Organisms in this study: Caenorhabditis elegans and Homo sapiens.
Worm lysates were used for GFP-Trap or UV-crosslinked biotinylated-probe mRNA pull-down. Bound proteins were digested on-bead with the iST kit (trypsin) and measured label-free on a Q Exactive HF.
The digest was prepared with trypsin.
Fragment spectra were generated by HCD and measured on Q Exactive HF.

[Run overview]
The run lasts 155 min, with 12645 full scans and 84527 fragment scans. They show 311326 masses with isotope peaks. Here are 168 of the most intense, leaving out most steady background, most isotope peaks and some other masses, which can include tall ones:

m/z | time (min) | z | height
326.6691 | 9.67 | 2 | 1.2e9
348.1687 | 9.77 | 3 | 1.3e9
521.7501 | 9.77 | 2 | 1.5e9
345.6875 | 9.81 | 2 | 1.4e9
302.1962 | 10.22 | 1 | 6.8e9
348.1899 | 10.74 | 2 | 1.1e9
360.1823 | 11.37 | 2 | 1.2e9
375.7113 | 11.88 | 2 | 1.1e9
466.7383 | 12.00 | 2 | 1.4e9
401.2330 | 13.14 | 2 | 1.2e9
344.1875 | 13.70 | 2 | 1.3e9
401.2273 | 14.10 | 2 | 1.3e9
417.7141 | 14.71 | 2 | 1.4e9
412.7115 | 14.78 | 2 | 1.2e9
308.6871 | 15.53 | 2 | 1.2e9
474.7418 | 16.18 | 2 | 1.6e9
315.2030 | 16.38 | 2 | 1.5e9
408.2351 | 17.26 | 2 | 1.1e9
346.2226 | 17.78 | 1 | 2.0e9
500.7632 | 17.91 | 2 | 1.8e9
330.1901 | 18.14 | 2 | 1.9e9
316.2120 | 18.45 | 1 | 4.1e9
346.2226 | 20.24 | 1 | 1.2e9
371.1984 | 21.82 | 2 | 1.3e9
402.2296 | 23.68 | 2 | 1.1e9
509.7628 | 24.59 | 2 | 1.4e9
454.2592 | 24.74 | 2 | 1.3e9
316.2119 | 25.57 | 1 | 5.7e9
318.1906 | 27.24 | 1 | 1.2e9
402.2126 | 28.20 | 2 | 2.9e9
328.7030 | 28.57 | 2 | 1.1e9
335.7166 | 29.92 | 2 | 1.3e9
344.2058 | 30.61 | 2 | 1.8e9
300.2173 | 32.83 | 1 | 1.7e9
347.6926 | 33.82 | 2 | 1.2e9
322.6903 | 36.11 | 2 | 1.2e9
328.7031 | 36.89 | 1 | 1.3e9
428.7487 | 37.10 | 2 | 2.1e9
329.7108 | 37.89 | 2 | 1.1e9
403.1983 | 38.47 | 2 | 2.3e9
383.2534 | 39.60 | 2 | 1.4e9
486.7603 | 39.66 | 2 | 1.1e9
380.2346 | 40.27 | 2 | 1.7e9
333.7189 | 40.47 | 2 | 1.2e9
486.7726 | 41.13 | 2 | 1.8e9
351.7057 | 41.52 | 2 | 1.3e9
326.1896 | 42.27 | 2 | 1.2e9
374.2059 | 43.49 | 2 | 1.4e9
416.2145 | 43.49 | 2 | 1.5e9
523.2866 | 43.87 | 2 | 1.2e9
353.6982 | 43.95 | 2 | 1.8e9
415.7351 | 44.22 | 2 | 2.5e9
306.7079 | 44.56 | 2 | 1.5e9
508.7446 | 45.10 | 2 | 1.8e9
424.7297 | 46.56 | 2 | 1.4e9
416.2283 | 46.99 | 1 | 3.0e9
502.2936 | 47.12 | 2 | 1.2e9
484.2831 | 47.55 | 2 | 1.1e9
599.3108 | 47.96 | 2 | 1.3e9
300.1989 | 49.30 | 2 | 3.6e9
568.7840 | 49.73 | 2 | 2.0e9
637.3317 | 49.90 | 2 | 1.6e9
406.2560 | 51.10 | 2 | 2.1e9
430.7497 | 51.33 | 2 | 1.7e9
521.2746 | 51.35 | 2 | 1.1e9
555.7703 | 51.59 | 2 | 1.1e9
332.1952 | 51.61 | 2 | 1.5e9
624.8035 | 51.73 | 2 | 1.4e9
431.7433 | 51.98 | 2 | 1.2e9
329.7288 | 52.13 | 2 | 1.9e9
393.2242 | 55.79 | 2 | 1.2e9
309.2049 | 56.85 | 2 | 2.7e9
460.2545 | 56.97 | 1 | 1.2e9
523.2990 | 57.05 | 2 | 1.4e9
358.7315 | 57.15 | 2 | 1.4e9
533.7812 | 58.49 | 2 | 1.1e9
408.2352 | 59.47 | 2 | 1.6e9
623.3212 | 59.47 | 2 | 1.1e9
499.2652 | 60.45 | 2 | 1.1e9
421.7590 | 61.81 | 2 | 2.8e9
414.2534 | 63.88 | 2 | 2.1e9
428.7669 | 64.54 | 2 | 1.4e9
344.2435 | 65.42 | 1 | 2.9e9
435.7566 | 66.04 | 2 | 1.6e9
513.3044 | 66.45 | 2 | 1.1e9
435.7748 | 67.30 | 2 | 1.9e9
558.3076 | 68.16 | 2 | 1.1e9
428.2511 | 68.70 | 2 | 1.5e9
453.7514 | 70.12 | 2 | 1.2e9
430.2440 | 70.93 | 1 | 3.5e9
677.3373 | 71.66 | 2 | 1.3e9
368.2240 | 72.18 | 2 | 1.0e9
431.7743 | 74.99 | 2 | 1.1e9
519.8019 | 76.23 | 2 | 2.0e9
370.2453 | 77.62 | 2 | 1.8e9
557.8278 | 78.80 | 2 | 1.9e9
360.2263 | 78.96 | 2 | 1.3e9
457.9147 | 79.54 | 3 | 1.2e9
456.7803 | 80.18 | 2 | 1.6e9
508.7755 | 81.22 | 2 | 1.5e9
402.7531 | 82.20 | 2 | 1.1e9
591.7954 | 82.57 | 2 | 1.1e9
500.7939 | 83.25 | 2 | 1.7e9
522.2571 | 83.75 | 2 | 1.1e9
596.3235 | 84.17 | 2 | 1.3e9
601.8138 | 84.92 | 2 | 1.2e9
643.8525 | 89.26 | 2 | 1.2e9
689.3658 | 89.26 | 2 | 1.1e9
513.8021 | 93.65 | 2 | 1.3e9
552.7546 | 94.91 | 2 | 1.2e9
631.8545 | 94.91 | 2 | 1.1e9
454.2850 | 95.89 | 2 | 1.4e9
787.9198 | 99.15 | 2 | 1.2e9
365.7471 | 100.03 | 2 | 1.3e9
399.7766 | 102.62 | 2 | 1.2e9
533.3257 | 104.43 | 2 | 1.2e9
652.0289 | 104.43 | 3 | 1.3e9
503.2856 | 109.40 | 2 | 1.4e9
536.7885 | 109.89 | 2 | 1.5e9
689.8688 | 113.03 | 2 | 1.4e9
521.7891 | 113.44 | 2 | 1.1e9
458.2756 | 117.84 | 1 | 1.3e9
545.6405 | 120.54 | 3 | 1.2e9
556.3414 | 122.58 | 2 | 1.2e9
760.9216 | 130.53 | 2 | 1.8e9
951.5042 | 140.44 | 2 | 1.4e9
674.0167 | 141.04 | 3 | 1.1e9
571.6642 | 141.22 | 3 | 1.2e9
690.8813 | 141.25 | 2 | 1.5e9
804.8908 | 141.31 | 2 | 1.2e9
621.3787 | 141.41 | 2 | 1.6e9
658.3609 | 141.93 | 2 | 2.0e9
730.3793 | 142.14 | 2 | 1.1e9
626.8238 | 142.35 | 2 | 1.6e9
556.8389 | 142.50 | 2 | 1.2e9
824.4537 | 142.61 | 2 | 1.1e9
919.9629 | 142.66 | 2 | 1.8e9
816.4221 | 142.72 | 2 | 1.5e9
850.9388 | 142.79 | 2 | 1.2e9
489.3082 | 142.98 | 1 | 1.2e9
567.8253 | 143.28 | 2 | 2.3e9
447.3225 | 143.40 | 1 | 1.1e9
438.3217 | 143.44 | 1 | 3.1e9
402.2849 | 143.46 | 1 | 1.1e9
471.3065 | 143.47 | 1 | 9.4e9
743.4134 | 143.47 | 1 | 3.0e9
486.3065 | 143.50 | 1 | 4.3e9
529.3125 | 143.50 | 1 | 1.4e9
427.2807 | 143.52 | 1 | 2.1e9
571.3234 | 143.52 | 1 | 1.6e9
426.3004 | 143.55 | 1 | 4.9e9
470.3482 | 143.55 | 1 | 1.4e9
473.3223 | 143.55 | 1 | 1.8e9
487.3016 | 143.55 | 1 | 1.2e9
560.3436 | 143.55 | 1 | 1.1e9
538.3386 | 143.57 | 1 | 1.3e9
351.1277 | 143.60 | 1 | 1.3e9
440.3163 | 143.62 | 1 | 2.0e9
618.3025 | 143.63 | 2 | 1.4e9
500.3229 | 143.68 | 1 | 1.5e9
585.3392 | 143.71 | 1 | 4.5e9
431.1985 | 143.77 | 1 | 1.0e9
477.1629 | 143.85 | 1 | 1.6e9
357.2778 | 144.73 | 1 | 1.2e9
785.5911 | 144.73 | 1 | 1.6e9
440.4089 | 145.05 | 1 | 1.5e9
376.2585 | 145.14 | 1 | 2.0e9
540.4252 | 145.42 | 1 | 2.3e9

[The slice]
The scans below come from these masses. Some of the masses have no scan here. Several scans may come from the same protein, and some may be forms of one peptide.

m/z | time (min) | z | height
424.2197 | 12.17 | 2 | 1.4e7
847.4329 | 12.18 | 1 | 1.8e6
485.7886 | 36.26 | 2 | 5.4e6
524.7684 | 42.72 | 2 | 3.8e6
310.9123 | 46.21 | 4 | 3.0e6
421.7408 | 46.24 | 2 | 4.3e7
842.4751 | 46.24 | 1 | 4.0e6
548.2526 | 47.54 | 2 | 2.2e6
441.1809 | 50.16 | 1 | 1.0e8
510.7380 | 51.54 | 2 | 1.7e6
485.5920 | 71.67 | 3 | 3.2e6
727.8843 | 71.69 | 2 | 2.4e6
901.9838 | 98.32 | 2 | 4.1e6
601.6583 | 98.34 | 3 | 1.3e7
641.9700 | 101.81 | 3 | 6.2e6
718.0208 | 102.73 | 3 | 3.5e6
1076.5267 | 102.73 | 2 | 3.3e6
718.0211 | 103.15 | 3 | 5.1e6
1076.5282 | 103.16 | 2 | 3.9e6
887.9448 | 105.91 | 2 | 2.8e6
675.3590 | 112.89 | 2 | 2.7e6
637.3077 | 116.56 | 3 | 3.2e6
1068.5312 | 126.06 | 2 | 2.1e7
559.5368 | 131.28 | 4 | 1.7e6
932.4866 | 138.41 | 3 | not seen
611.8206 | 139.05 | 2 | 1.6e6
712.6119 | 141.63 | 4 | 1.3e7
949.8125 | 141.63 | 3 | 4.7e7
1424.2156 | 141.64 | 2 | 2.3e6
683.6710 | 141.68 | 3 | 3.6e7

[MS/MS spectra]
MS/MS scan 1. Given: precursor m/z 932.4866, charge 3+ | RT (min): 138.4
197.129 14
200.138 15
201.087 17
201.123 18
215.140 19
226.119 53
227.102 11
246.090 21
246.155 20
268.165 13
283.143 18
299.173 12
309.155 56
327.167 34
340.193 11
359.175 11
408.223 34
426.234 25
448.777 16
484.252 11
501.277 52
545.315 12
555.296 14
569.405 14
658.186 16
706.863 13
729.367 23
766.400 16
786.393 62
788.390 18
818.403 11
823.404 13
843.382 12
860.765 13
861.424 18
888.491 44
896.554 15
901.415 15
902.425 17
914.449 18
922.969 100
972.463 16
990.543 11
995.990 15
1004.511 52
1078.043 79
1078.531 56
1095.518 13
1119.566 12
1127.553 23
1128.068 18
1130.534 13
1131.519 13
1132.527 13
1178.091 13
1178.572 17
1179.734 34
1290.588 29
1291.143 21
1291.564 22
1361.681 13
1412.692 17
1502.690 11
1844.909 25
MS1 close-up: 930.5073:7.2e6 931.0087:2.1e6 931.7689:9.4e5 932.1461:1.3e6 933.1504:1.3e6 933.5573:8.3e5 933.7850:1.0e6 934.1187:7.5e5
Candidates:
* TIPGATVFYPTDAVSAERATELAANTK at M+1, probability 90%
Peak identities: 197.129: b2-H2O, 215.140: b2, 226.119: PGA internal, 268.165: IPG internal, 327.167: PGAT internal, 426.234: PGATV internal, 729.367: y7-NH3, 766.400: y15 2+, 860.765: y25 3+, 914.449: y18-NH3 2+, 922.969: y18 2+, 995.990: y19-NH3 2+, 1004.511: y19 2+, 1078.043: y20 2+, 1127.553: y21 2+, 1178.091: y22 2+, 1361.681: y13, 1844.909: y18

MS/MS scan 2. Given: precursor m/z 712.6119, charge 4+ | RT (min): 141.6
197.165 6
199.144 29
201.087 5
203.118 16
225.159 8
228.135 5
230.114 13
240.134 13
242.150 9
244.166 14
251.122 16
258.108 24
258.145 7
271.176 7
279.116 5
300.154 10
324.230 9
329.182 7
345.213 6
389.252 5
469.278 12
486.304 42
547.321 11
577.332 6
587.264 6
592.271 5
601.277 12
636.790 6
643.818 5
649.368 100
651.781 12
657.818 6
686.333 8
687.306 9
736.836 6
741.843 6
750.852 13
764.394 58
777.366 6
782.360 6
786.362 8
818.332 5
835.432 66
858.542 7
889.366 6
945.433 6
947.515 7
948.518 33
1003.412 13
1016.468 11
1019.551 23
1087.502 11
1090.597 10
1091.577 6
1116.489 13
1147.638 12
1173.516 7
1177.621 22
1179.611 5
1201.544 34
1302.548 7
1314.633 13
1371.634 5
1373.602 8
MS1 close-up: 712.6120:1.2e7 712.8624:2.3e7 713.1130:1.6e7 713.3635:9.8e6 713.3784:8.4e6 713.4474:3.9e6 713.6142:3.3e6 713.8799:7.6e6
Candidates:
* VVTTEDHYAAGGIGEAVSAALADYPTIR, probability 99%
Peak identities: 199.144: b2, 201.087: EA internal, 228.135: GGI internal, 230.114: SAA internal, 240.134: AVS-H2O internal, 258.108: GEA internal, 258.145: AVS internal, 271.176: y2-NH3, 300.154: IGE internal, 329.182: AVSA internal, 389.252: y3, 469.278: y4-NH3, 486.304: y4, 592.271: b12-H2O 2+, 601.277: b12 2+, 649.368: y5, 657.818: b13 2+, 686.333: b14 2+, 741.843: b15-H2O 2+, 750.852: b15 2+, 764.394: y6, 777.366: b16-H2O 2+, 782.360: b7, 786.362: b16 2+, 835.432: y7, 945.433: b8, 948.518: y8, 1016.468: b9, 1019.551: y9, 1087.502: b10, 1090.597: y10, 1177.621: y11, 1201.544: b12, 1314.633: b13

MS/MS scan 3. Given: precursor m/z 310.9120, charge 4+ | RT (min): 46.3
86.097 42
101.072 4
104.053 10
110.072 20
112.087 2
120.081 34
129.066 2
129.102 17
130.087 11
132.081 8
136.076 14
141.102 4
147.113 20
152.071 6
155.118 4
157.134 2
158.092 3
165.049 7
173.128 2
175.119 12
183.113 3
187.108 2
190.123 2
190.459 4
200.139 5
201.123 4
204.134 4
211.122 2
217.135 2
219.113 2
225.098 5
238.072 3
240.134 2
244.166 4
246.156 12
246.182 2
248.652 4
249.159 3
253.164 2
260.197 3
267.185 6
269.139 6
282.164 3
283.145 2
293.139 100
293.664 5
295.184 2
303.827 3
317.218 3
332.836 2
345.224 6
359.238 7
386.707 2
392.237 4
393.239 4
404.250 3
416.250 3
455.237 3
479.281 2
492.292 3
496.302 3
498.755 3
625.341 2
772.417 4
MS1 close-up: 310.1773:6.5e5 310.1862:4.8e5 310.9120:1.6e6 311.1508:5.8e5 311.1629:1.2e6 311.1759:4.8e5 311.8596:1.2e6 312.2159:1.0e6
Candidates:
* MLSHFEHIAR, probability 99%
Peak identities: 86.097: immonium L/I, 104.053: immonium M, 110.072: immonium H, 112.087: immonium R-NH3, 120.081: immonium F, 158.092: y1-NH3, 175.119: y1, 217.135: a2, 246.156: y2, 248.652: y4 2+, 303.827: y7 3+, 332.836: y8 3+, 359.238: y3, 386.707: y6 2+, 455.237: y7 2+, 496.302: y4, 498.755: y8 2+, 625.341: y5, 772.417: y6

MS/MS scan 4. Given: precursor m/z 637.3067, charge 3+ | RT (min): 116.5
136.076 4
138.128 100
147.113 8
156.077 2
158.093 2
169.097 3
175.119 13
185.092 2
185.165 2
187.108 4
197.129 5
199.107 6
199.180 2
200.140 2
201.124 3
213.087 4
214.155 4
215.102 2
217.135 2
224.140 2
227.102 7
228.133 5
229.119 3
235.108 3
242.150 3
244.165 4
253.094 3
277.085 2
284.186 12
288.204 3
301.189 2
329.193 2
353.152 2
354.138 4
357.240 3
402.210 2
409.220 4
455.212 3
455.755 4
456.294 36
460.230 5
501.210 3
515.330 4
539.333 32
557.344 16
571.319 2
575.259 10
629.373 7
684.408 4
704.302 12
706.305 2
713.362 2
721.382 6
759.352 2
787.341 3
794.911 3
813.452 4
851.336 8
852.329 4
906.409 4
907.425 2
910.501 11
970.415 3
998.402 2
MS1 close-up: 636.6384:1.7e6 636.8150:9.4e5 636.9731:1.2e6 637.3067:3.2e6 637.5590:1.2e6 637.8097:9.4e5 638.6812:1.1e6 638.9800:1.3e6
Candidates:
* RTAMDEM(ox)FPELDPAIR at M+2, probability 99%
Peak identities: 158.093: y1-NH3, 175.119: y1, 288.204: y2, 329.193: b3, 455.212: PELD internal, 455.755: y8 2+, 456.294: y4, 460.230: b4, 571.319: y5, 575.259: b5, 684.408: y6, 704.302: b6, 787.341: b7-CH4SO, 813.452: y7, 851.336: b7, 910.501: y8, 970.415: a8, 998.402: b8

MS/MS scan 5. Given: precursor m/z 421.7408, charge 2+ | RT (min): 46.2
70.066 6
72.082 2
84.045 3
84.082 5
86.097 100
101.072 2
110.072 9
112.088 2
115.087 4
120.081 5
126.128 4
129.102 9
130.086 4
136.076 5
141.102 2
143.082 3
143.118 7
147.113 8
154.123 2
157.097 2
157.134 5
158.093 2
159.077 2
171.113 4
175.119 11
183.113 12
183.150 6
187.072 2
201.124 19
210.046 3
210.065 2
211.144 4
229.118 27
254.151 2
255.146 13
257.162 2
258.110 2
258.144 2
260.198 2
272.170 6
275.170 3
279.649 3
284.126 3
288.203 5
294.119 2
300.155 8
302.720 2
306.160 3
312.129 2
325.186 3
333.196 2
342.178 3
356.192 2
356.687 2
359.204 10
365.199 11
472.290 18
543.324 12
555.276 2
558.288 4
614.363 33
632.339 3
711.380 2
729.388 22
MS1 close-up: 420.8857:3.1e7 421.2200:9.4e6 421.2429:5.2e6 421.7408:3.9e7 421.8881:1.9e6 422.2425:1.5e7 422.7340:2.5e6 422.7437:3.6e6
Candidates:
* LDAALSPR, probability 99%
Peak identities: 70.066: immonium P, 86.097: immonium L/I, 112.088: immonium R-NH3, 115.087: AA-CO internal, 143.082: AA internal, 158.093: y1-NH3, 159.077: DA-CO internal, 175.119: y1, 187.072: DA internal, 201.124: a2, 229.118: b2, 255.146: y2-NH3, 258.110: DAA internal, 272.170: y2, 300.155: b3, 342.178: y3-NH3, 356.192: y7-H2O 2+, 356.687: y7-NH3 2+, 359.204: y3, 365.199: y7 2+, 472.290: y4, 543.324: y5, 614.363: y6, 711.380: y7-H2O, 729.388: y7

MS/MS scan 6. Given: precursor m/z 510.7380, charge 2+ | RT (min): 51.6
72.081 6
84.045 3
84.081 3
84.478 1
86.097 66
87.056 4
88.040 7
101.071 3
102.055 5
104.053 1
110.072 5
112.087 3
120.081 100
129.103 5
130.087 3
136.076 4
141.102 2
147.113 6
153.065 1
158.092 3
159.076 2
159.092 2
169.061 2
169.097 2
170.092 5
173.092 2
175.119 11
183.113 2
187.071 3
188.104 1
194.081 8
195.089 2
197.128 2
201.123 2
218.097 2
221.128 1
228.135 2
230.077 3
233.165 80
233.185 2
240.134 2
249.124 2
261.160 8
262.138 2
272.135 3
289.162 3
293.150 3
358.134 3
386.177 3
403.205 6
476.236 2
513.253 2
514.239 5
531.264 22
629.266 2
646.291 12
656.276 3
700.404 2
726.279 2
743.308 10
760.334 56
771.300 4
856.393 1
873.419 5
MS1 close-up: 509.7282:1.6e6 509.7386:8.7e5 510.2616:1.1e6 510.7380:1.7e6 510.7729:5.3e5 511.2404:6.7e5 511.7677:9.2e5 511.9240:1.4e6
Candidates:
* NMDAIDVDK, probability 90%
Peak identities: 72.081: immonium V, 84.081: immonium K-NH3, 86.097: immonium L/I, 87.056: a1, 88.040: immonium D, 104.053: immonium M, 129.103: y1-H2O, 130.087: y1-NH3, 147.113: y1, 218.097: a2, 262.138: y2, 476.236: y4

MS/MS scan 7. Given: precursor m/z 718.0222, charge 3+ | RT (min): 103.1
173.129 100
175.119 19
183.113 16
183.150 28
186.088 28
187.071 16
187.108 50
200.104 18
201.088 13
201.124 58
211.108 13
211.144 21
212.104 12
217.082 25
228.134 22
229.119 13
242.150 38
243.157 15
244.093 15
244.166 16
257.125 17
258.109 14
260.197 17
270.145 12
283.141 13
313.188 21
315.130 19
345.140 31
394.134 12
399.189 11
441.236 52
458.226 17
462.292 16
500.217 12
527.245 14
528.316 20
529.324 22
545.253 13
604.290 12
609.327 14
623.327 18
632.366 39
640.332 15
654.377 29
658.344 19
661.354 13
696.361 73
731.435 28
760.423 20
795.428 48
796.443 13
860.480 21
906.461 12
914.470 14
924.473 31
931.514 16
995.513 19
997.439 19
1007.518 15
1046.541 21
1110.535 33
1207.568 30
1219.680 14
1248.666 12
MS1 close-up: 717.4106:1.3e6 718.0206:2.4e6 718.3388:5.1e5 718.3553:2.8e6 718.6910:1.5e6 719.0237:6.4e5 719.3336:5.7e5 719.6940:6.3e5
Candidates:
* SLSEQLANAQDAEVSM(ox)TTLK, probability 99%
Peak identities: 173.129: a2, 183.113: b2-H2O, 201.124: b2, 257.125: ANA internal, 260.197: y2, 270.145: b3-H2O, 313.188: QLA internal, 315.130: AQD internal, 345.140: SEQ internal, 399.189: b4-H2O, 458.226: LSEQ internal, 462.292: y4, 527.245: b5-H2O, 545.253: b5, 609.327: y5, 632.366: y6-CH4SO, 640.332: b6-H2O, 658.344: b6, 696.361: y6, 731.435: y7-CH4SO, 795.428: y7, 906.461: y8-H2O, 924.473: y8, 931.514: y9-CH4SO, 995.513: y9, 1046.541: y10-CH4SO, 1110.535: y10

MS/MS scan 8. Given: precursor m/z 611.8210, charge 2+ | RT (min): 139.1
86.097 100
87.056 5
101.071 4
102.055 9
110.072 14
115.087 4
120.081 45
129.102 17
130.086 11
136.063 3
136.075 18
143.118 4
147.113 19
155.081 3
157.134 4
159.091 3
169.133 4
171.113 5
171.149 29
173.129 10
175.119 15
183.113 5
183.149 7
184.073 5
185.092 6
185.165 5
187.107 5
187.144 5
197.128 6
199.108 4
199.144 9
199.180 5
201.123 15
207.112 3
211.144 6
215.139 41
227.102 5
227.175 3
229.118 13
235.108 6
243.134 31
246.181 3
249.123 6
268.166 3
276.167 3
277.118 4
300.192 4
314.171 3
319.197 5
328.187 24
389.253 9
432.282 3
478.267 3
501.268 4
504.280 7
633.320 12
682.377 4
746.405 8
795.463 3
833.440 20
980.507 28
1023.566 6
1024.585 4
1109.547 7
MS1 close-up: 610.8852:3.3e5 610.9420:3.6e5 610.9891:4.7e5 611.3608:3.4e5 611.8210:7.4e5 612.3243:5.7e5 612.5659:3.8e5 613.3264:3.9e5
Candidates:
* IEFSIEDLTR, probability 99%
Peak identities: 86.097: immonium L/I, 102.055: immonium E, 120.081: immonium F, 173.129: SI-CO internal, 175.119: y1, 183.113: SI-H2O internal, 201.123: SI internal, 207.112: FS-CO internal, 215.139: a2, 229.118: DL internal, 235.108: FS internal, 243.134: b2, 249.123: EF-CO internal, 276.167: y2, 277.118: EF internal, 389.253: y3, 504.280: y4, 633.320: y5, 746.405: y6, 833.440: y7, 980.507: y8, 1109.547: y9

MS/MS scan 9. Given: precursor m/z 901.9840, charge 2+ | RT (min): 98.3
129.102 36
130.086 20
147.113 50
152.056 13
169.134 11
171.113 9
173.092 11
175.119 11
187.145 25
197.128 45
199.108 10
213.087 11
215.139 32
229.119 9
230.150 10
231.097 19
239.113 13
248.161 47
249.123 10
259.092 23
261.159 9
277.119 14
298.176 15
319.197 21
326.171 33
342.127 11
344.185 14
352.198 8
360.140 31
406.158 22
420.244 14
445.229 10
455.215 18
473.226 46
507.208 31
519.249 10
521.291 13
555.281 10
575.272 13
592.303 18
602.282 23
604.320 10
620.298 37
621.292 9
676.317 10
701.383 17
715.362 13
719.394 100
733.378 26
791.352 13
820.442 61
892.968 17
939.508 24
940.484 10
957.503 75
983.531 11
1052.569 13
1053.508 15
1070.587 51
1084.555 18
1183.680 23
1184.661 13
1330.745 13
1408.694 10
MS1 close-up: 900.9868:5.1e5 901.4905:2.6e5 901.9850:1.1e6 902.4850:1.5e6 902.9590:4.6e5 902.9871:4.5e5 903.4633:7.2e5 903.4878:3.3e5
Candidates:
* LTEEFIIHTPTTTATK, probability 99%
Peak identities: 129.102: y1-H2O, 130.086: y1-NH3, 147.113: y1, 171.113: TP-CO internal, 173.092: TA internal, 187.145: a2, 197.128: b2-H2O, 199.108: TP internal, 213.087: TE-H2O internal, 215.139: b2, 230.150: y2-H2O, 231.097: TE internal, 239.113: HT internal, 248.161: y2, 249.123: EF-CO internal, 259.092: EE internal, 261.159: FI internal, 277.119: EF internal, 319.197: y3, 326.171: b3-H2O, 344.185: b3, 352.198: IHT internal, 360.140: TEE internal, 420.244: y4, 445.229: a4, 455.215: b4-H2O, 473.226: b4, 507.208: TEEF internal, 519.249: EEFI internal, 521.291: y5, 592.303: a5, 602.282: b5-H2O, 604.320: y6-H2O, 620.298: b5, 701.383: y7-H2O, 715.362: b6-H2O, 719.394: y7, 733.378: b6, 820.442: y8, 892.968: parent-H2O 2+, 939.508: y9-H2O, 940.484: y9-NH3, 957.503: y9, 983.531: b8, 1052.569: y10-H2O, 1070.587: y10, 1084.555: b9, 1183.680: y11, 1330.745: y12

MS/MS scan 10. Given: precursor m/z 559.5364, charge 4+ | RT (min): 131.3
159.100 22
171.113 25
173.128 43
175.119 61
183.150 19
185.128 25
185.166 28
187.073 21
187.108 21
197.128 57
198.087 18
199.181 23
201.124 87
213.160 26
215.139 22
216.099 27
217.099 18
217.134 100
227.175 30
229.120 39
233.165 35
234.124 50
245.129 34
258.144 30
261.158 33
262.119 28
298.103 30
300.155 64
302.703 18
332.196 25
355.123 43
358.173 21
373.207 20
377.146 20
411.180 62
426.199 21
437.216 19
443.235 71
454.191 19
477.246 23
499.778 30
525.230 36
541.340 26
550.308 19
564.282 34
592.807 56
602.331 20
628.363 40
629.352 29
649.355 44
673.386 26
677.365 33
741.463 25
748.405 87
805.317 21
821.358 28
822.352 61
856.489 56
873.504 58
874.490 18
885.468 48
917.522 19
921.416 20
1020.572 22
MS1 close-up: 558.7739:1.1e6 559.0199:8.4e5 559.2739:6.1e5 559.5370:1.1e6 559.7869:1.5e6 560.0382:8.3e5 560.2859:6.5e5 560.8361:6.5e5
Candidates:
* QLSHGNSDVLADLHALSC(cam)GLK, probability 90%
Peak identities: 300.155: LAD internal, 411.180: b8-H2O 2+, 437.216: ADLH internal, 443.235: y8 2+, 477.246: y4, 499.778: y9 2+, 564.282: y5, 592.807: y11 2+, 649.355: y12 2+, 677.365: y6, 748.405: y7, 821.358: b8-H2O, 885.468: y8, 921.416: b9-NH3

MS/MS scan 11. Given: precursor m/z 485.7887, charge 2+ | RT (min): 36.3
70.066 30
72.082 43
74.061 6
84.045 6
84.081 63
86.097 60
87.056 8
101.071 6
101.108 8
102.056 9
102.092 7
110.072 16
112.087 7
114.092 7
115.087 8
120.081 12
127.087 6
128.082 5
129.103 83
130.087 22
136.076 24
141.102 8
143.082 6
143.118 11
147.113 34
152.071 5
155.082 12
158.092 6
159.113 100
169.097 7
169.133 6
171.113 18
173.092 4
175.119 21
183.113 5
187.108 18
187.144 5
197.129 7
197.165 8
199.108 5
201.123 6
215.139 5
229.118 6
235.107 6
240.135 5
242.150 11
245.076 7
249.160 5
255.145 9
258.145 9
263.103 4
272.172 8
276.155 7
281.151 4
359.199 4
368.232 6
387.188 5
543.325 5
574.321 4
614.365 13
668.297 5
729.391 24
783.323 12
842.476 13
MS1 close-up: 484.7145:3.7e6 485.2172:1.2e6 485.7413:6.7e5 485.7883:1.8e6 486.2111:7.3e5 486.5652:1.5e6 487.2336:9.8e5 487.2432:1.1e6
Compared with scan 5, this peptide measures about 128.10 Da heavier. The peaks in common include scan 5's y1, y2, y5, y6 and y7.
Candidates:
* KLDAALSPR, probability 99%
Peak identities: 70.066: immonium P, 84.081: immonium K-NH3, 86.097: immonium L/I, 101.108: a1, 112.087: immonium R-NH3, 158.092: y1-NH3, 175.119: y1, 255.145: y2-NH3, 272.172: y2, 543.325: y5, 614.365: y6, 729.391: y7, 842.476: y8

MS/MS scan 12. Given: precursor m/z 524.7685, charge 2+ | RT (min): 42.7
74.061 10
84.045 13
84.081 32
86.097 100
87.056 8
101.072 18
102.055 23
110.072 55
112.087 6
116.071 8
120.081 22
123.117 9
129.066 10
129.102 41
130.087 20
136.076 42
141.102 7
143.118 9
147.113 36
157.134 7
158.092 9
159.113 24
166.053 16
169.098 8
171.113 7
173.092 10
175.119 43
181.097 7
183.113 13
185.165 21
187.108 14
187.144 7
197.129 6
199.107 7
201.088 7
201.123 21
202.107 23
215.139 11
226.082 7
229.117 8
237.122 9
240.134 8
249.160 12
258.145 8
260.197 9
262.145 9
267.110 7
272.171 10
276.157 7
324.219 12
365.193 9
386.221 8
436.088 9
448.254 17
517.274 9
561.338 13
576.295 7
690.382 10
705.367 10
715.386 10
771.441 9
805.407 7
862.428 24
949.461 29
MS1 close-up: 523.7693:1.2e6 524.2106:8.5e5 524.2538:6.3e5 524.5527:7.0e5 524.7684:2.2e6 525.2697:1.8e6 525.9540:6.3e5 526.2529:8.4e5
Candidates:
* VSGDELSVSR, probability 99%
Peak identities: 84.045: immonium E-H2O, 86.097: immonium L/I, 102.055: immonium E, 112.087: immonium R-NH3, 158.092: y1-NH3, 159.113: a2, 169.098: b2-H2O, 175.119: y1, 187.108: b2, 448.254: y4, 561.338: y5, 690.382: y6, 805.407: y7, 862.428: y8, 949.461: y9

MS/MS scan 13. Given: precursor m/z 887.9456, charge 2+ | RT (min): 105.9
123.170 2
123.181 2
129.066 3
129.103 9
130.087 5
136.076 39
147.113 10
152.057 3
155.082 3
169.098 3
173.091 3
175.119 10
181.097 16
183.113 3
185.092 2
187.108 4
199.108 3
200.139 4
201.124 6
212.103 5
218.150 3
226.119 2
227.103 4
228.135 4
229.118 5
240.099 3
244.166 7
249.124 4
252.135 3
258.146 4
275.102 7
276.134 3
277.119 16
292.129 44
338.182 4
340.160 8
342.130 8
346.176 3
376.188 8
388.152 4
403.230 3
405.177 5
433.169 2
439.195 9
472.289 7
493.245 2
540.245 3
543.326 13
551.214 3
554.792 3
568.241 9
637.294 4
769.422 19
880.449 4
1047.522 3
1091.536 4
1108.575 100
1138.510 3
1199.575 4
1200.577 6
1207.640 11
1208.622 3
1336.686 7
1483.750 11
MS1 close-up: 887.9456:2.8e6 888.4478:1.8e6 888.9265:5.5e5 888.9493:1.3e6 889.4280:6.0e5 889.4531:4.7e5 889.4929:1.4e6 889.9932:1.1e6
Candidates:
* YQFEVPNQPEAPTVR, probability 99%
Peak identities: 136.076: immonium Y, 169.098: AP internal, 175.119: y1, 181.097: PT-H2O internal, 183.113: TV-H2O internal, 199.108: PT internal, 201.124: TV internal, 212.103: PN internal, 226.119: QP internal, 227.103: PE internal, 229.118: EV internal, 249.124: FE-CO internal, 275.102: b2-NH3, 276.134: QF internal, 277.119: FE internal, 292.129: b2, 340.160: PNQ internal, 376.188: FEV internal, 405.177: QFE internal, 439.195: b3, 472.289: y4, 540.245: a4, 543.326: y5, 551.214: b4-NH3, 554.792: y10 2+, 568.241: b4, 637.294: PNQPEA internal, 769.422: y7, 880.449: y8-NH3, 1108.575: y10, 1207.640: y11, 1336.686: y12, 1483.750: y13

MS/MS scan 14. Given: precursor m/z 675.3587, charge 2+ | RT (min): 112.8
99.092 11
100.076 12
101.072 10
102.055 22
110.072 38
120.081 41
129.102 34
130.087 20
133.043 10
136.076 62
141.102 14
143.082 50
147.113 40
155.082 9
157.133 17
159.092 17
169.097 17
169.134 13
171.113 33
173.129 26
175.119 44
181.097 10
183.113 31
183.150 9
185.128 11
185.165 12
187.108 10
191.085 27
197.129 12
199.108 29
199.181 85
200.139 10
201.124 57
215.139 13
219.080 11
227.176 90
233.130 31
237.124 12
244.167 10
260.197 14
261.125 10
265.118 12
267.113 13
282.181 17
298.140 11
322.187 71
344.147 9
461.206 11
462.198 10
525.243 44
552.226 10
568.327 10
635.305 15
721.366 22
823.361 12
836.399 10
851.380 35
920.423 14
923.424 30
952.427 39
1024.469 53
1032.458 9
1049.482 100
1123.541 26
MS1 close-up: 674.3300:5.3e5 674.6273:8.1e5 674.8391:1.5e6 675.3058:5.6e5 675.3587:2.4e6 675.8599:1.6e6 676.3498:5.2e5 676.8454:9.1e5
Candidates:
* LLVTSDNGLDFR, probability 99%
Peak identities: 120.081: immonium F, 175.119: y1, 199.181: a2, 227.176: b2, 322.187: y2, 721.366: y6, 836.399: y7, 923.424: y8, 1024.469: y9, 1123.541: y10

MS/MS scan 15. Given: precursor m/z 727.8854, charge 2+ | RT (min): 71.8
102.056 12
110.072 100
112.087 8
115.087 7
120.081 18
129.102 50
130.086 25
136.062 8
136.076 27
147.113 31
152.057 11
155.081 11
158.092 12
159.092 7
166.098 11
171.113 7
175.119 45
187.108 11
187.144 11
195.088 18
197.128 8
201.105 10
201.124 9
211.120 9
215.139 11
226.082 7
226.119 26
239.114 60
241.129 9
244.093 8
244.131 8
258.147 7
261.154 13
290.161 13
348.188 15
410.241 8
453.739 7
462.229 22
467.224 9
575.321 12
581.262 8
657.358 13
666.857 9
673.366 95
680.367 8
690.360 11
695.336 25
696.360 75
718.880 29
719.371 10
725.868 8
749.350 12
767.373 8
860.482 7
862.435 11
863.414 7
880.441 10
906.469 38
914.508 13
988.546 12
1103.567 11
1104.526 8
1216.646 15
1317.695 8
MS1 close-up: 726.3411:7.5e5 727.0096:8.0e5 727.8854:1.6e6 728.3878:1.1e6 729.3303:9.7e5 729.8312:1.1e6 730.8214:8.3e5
Candidates:
* HTLDGAATLLNSNK, probability 99%
Peak identities: 110.072: immonium H, 129.102: y1-H2O, 130.086: y1-NH3, 147.113: y1, 211.120: a2, 239.114: b2, 244.093: DGA internal, 244.131: y2-NH3, 261.154: y2, 348.188: y3, 462.229: y4, 467.224: b4, 575.321: y5, 718.880: parent-H2O 2+, 719.371: parent-NH3 2+, 749.350: b8-H2O, 767.373: b8, 860.482: y8, 862.435: b9-H2O, 880.441: b9, 914.508: y9-NH3, 988.546: y10, 1103.567: y11, 1216.646: y12, 1317.695: y13

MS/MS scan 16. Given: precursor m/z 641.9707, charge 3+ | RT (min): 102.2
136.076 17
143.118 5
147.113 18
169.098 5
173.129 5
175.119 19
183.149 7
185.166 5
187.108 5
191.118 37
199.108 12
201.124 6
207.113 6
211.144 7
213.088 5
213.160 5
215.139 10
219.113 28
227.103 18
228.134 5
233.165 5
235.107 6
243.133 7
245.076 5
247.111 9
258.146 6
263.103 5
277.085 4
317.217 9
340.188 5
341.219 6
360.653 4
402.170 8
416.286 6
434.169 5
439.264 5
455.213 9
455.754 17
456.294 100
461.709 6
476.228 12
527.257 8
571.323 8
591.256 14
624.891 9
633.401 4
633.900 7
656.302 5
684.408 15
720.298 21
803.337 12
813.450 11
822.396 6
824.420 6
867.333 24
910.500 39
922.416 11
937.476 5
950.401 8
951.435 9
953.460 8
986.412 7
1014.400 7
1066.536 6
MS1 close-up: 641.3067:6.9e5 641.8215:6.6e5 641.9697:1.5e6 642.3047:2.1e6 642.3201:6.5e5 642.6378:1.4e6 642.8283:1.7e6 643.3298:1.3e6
Candidates:
* RTAM(ox)DEM(ox)FPELDPAIR, probability 99%
Peak identities: 169.098: PA internal, 175.119: y1, 199.108: PE-CO internal, 213.088: DP internal, 215.139: EL-CO internal, 227.103: PE internal, 243.133: EL internal, 245.076: DE internal, 277.085: EM(ox) internal, 340.188: PEL internal, 360.653: b6 2+, 434.169: b7 2+, 439.264: y4-NH3, 455.213: PELD internal, 455.754: y8 2+, 456.294: y4, 476.228: b4, 527.257: b5-CH4SO, 571.323: y5, 591.256: b5, 656.302: b6-CH4SO, 684.408: y6, 720.298: b6, 803.337: b7-CH4SO, 813.450: y7, 867.333: b7, 910.500: y8, 950.401: b8-CH4SO, 986.412: a8, 1014.400: b8

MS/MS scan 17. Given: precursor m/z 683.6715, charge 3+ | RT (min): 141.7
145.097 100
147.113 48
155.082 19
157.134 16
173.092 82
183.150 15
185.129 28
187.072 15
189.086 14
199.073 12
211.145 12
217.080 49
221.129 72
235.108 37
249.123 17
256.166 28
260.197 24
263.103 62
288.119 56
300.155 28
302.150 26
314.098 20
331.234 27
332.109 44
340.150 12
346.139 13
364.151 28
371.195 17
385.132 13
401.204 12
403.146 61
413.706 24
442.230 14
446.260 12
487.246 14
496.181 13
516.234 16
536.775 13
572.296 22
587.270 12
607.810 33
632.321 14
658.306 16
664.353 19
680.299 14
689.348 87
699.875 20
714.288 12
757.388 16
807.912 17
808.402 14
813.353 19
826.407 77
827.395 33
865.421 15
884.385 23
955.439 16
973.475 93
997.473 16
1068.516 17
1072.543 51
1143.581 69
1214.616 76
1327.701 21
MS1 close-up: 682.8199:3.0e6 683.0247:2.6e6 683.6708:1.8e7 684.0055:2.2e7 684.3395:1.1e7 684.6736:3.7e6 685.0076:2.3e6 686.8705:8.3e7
Candidates:
* ATFDTDALAAVFHGGEDALK, probability 99%
Peak identities: 145.097: a2, 147.113: y1, 155.082: b2-H2O, 157.134: AL-CO internal, 173.092: b2, 185.129: AL internal, 187.072: DA internal, 221.129: TF-CO internal, 235.108: FD-CO internal, 249.123: TF internal, 256.166: ALA internal, 260.197: y2, 263.103: FD internal, 288.119: TDA internal, 300.155: DAL internal, 302.150: b3-H2O, 314.098: DTD-H2O internal, 331.234: y3, 332.109: DTD internal, 346.139: TFD-H2O internal, 364.151: TFD internal, 371.195: DALA internal, 401.204: TDAL internal, 403.146: DTDA internal, 413.706: y8 2+, 446.260: y4, 487.246: y9 2+, 536.775: y10 2+, 572.296: y11 2+, 607.810: y12 2+, 632.321: y6, 664.353: y13 2+, 689.348: y7, 699.875: y14 2+, 757.388: y15 2+, 807.912: y16 2+, 808.402: y8-H2O, 826.407: y8, 865.421: y17 2+, 973.475: y9, 1072.543: y10, 1143.581: y11, 1214.616: y12, 1327.701: y13

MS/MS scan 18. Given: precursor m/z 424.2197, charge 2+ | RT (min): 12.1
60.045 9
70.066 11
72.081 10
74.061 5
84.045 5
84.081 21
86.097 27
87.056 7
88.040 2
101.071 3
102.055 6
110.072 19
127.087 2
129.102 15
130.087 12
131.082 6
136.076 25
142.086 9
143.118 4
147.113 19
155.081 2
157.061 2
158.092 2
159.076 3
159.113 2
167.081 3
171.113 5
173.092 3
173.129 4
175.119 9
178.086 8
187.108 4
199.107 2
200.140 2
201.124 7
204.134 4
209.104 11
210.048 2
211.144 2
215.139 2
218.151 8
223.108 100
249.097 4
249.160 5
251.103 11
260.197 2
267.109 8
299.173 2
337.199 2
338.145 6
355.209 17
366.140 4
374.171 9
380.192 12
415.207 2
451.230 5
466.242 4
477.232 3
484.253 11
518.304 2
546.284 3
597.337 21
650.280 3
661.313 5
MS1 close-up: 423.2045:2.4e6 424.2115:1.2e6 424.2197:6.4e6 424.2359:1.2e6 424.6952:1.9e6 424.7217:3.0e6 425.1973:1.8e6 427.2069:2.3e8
Candidates:
* SYIEHAK, probability 99%
Peak identities: 60.045: a1, 84.045: immonium E-H2O, 84.081: immonium K-NH3, 86.097: immonium L/I, 102.055: immonium E, 110.072: immonium H, 129.102: y1-H2O, 130.087: y1-NH3, 136.076: immonium Y, 147.113: y1, 200.140: y2-H2O, 201.124: y2-NH3, 209.104: HA internal, 218.151: y2, 223.108: a2, 249.097: EH-H2O internal, 251.103: b2, 267.109: EH internal, 299.173: y5 2+, 337.199: y3-H2O, 338.145: EHA internal, 355.209: y3, 380.192: IEH internal, 451.230: IEHA internal, 466.242: y4-H2O, 484.253: y4, 597.337: y5

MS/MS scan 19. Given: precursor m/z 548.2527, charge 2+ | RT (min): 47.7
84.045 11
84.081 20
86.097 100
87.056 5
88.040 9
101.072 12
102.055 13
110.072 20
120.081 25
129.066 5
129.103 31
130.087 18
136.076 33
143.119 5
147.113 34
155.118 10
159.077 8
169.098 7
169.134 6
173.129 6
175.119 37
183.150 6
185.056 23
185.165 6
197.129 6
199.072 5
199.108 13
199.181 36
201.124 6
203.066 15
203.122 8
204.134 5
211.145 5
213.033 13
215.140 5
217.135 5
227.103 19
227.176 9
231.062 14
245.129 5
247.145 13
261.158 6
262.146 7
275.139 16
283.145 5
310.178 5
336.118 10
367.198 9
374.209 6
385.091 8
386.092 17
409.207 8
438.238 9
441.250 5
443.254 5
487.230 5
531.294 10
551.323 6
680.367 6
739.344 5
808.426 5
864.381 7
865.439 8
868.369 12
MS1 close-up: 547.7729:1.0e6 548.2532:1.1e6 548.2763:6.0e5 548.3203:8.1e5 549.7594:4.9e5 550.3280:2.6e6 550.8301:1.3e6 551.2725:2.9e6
Candidates:
* DDGGAEIAGYK, probability 99%
Peak identities: 84.045: immonium E-H2O, 84.081: immonium K-NH3, 86.097: immonium L/I, 88.040: a1, 102.055: immonium E, 129.103: y1-H2O, 130.087: y1-NH3, 136.076: immonium Y, 147.113: y1, 203.066: a2, 231.062: b2, 310.178: y2, 367.198: y3, 438.238: y4, 551.323: y5, 680.367: y6, 808.426: y8, 865.439: y9

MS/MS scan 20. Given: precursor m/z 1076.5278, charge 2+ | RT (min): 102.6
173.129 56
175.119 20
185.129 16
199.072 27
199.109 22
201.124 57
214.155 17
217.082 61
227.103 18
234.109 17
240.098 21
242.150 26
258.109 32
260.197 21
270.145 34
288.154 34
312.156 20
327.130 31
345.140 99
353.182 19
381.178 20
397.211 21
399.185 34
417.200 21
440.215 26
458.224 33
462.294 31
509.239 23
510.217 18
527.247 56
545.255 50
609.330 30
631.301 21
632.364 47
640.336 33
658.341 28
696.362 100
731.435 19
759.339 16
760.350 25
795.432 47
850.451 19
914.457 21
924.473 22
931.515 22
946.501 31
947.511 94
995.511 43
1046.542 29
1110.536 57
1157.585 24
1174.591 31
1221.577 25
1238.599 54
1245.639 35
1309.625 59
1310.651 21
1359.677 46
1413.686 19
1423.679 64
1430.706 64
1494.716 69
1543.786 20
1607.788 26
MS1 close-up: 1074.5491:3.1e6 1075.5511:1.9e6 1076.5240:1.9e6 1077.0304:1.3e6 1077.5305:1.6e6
Same neutral mass as scan 7, in a different charge state. The peaks in common include that scan's y2, y4, y5, y6, y7, y8, y9 and y10.
Candidates:
* SLSEQLANAQDAEVSM(ox)TTLK, probability 99%
Peak identities: 173.129: a2, 185.129: LA internal, 199.072: SE-H2O internal, 201.124: b2, 214.155: QL-CO internal, 217.082: SE internal, 240.098: EQ-H2O internal, 242.150: QL internal, 258.109: EQ internal, 260.197: y2, 270.145: b3-H2O, 288.154: b3, 327.130: SEQ-H2O internal, 345.140: SEQ internal, 399.185: b4-H2O, 417.200: b4, 458.224: LSEQ internal, 462.294: y4, 527.247: b5-H2O, 545.255: b5, 609.330: y5, 632.364: y6-CH4SO, 640.336: b6-H2O, 658.341: b6, 696.362: y6, 731.435: y7-CH4SO, 795.432: y7, 914.457: b9, 924.473: y8, 931.515: y9-CH4SO, 995.511: y9, 1046.542: y10-CH4SO, 1110.536: y10, 1174.591: y11-CH4SO, 1221.577: y11-NH3, 1238.599: y11, 1245.639: y12-CH4SO, 1309.625: y12, 1359.677: y13-CH4SO, 1423.679: y13, 1494.716: y14, 1607.788: y15

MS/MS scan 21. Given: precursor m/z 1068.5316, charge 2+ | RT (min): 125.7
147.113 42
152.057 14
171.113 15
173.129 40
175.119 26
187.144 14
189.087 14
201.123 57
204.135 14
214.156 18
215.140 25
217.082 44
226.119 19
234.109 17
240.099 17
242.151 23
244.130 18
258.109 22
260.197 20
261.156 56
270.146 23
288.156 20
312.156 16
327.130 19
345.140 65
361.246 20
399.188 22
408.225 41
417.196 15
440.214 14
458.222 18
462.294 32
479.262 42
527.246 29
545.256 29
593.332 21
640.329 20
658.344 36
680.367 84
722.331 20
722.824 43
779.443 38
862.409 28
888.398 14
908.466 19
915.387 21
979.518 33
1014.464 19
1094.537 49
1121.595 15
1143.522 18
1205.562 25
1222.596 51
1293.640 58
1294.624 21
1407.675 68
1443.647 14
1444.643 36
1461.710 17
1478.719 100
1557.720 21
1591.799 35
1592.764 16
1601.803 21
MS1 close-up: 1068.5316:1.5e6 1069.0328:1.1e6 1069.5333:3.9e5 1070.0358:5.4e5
Relative to scan 20, this peptide measures about 15.99 Da lighter. Recurring here: that scan's b2, b3, b4, b5, b6, y2 and y4. Shifted by that mass: that scan's y5 to 593.332, y6 to 680.367, y7 to 779.443, y8 to 908.466, y9 to 979.518.
Candidates:
* SLSEQLANAQDAEVSMTTLK, probability 99%
Peak identities: 147.113: y1, 173.129: a2, 189.087: SE-CO internal, 201.123: b2, 214.156: QL-CO internal, 217.082: SE internal, 240.099: EQ-H2O internal, 242.151: QL internal, 258.109: EQ internal, 260.197: y2, 270.146: b3-H2O, 288.156: b3, 327.130: SEQ-H2O internal, 345.140: SEQ internal, 361.246: y3, 399.188: b4-H2O, 417.196: b4, 458.222: LSEQ internal, 462.294: y4, 527.246: b5-H2O, 545.256: b5, 593.332: y5, 640.329: b6-H2O, 658.344: b6, 680.367: y6, 779.443: y7, 908.466: y8, 979.518: y9, 1094.537: y10, 1205.562: y11-NH3, 1222.596: y11, 1293.640: y12, 1407.675: y13, 1461.710: y14-NH3, 1478.719: y14, 1591.799: y15
Likely interfering peptide: ITGDFEDHVQSVDIVAFNK (2+), giving 215.140: b2, 261.156: y2, 408.225: y3, 479.262: y4, 915.387: b8, 1443.647: b13

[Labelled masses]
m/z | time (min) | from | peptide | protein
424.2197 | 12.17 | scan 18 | SYIEHAK | pud-1.2
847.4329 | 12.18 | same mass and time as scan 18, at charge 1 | SYIEHAK | pud-1.2
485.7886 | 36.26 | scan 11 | KLDAALSPR | Dynein regulatory complex subunit 4 (Q9XW20)
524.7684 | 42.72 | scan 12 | VSGDELSVSR | C55A6.3
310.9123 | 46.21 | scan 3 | MLSHFEHIAR | acox-1.5
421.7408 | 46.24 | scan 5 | LDAALSPR | Dynein regulatory complex subunit 4 (Q9XW20)
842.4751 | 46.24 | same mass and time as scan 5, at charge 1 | LDAALSPR | Dynein regulatory complex subunit 4 (Q9XW20)
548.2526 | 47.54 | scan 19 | DDGGAEIAGYK | unc-22
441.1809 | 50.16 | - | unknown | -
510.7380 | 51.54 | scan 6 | NMDAIDVDK | unc-22
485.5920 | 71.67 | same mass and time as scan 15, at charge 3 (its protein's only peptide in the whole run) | HTLDGAATLLNSNK | mob-4 (rests on one peptide)
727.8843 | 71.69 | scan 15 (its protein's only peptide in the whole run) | HTLDGAATLLNSNK | mob-4 (rests on one peptide)
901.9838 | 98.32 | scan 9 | LTEEFIIHTPTTTATK | acox-1.5
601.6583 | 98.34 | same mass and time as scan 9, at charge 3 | LTEEFIIHTPTTTATK | acox-1.5
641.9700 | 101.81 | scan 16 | RTAM(ox)DEM(ox)FPELDPAIR | Dynein regulatory complex subunit 4 (Q9XW20)
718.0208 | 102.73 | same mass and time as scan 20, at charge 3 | SLSEQLANAQDAEVSM(ox)TTLK | Dynein regulatory complex subunit 4 (Q9XW20)
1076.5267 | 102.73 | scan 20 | SLSEQLANAQDAEVSM(ox)TTLK | Dynein regulatory complex subunit 4 (Q9XW20)
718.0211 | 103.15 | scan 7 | SLSEQLANAQDAEVSM(ox)TTLK | Dynein regulatory complex subunit 4 (Q9XW20)
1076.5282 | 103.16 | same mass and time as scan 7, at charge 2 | SLSEQLANAQDAEVSM(ox)TTLK | Dynein regulatory complex subunit 4 (Q9XW20)
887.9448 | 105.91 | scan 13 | YQFEVPNQPEAPTVR | unc-22
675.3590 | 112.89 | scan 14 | LLVTSDNGLDFR | unc-22
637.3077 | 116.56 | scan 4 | RTAMDEM(ox)FPELDPAIR at M+2 | Dynein regulatory complex subunit 4 (Q9XW20)
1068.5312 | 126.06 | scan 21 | SLSEQLANAQDAEVSMTTLK | Dynein regulatory complex subunit 4 (Q9XW20)
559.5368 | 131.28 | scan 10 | QLSHGNSDVLADLHALSC(cam)GLK | acox-1.5
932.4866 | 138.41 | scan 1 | TIPGATVFYPTDAVSAERATELAANTK at M+1 | tkt-1
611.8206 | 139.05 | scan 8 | IEFSIEDLTR | gmps-1
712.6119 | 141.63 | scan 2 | VVTTEDHYAAGGIGEAVSAALADYPTIR | tkt-1
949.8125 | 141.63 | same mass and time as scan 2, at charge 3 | VVTTEDHYAAGGIGEAVSAALADYPTIR | tkt-1
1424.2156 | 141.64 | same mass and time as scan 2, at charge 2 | VVTTEDHYAAGGIGEAVSAALADYPTIR | tkt-1
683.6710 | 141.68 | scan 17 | ATFDTDALAAVFHGGEDALK | acox-1.5

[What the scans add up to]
- Scans 1 and 2: 2 peptides of transketolase (tkt-1, O17759). These scans cover residues 437-463 and 554-581 of its 618 residues.
- Scans 3, 9, 10 and 17: 4 peptides of Probable acyl-coenzyme A oxidase acox-1.5 (acox-1.5, P34355). These scans cover residues 22-41, 171-186, 370-390 and 482-491 of its 659 residues.
- Scans 4, 5, 7, 11, 16, 20 and 21: 4 peptides of Dynein regulatory complex subunit 4 (CELE_Y18D10A.11, Q9XW20). These scans cover residues 44-52, 121-140 and 201-216 of its 248 residues.
- Scans 6, 13, 14 and 19: 4 peptides of Twitchin (unc-22, Q23551). These scans cover residues 1069-1080, 1699-1707, 4561-4571 and 5326-5340 of its 7158 residues.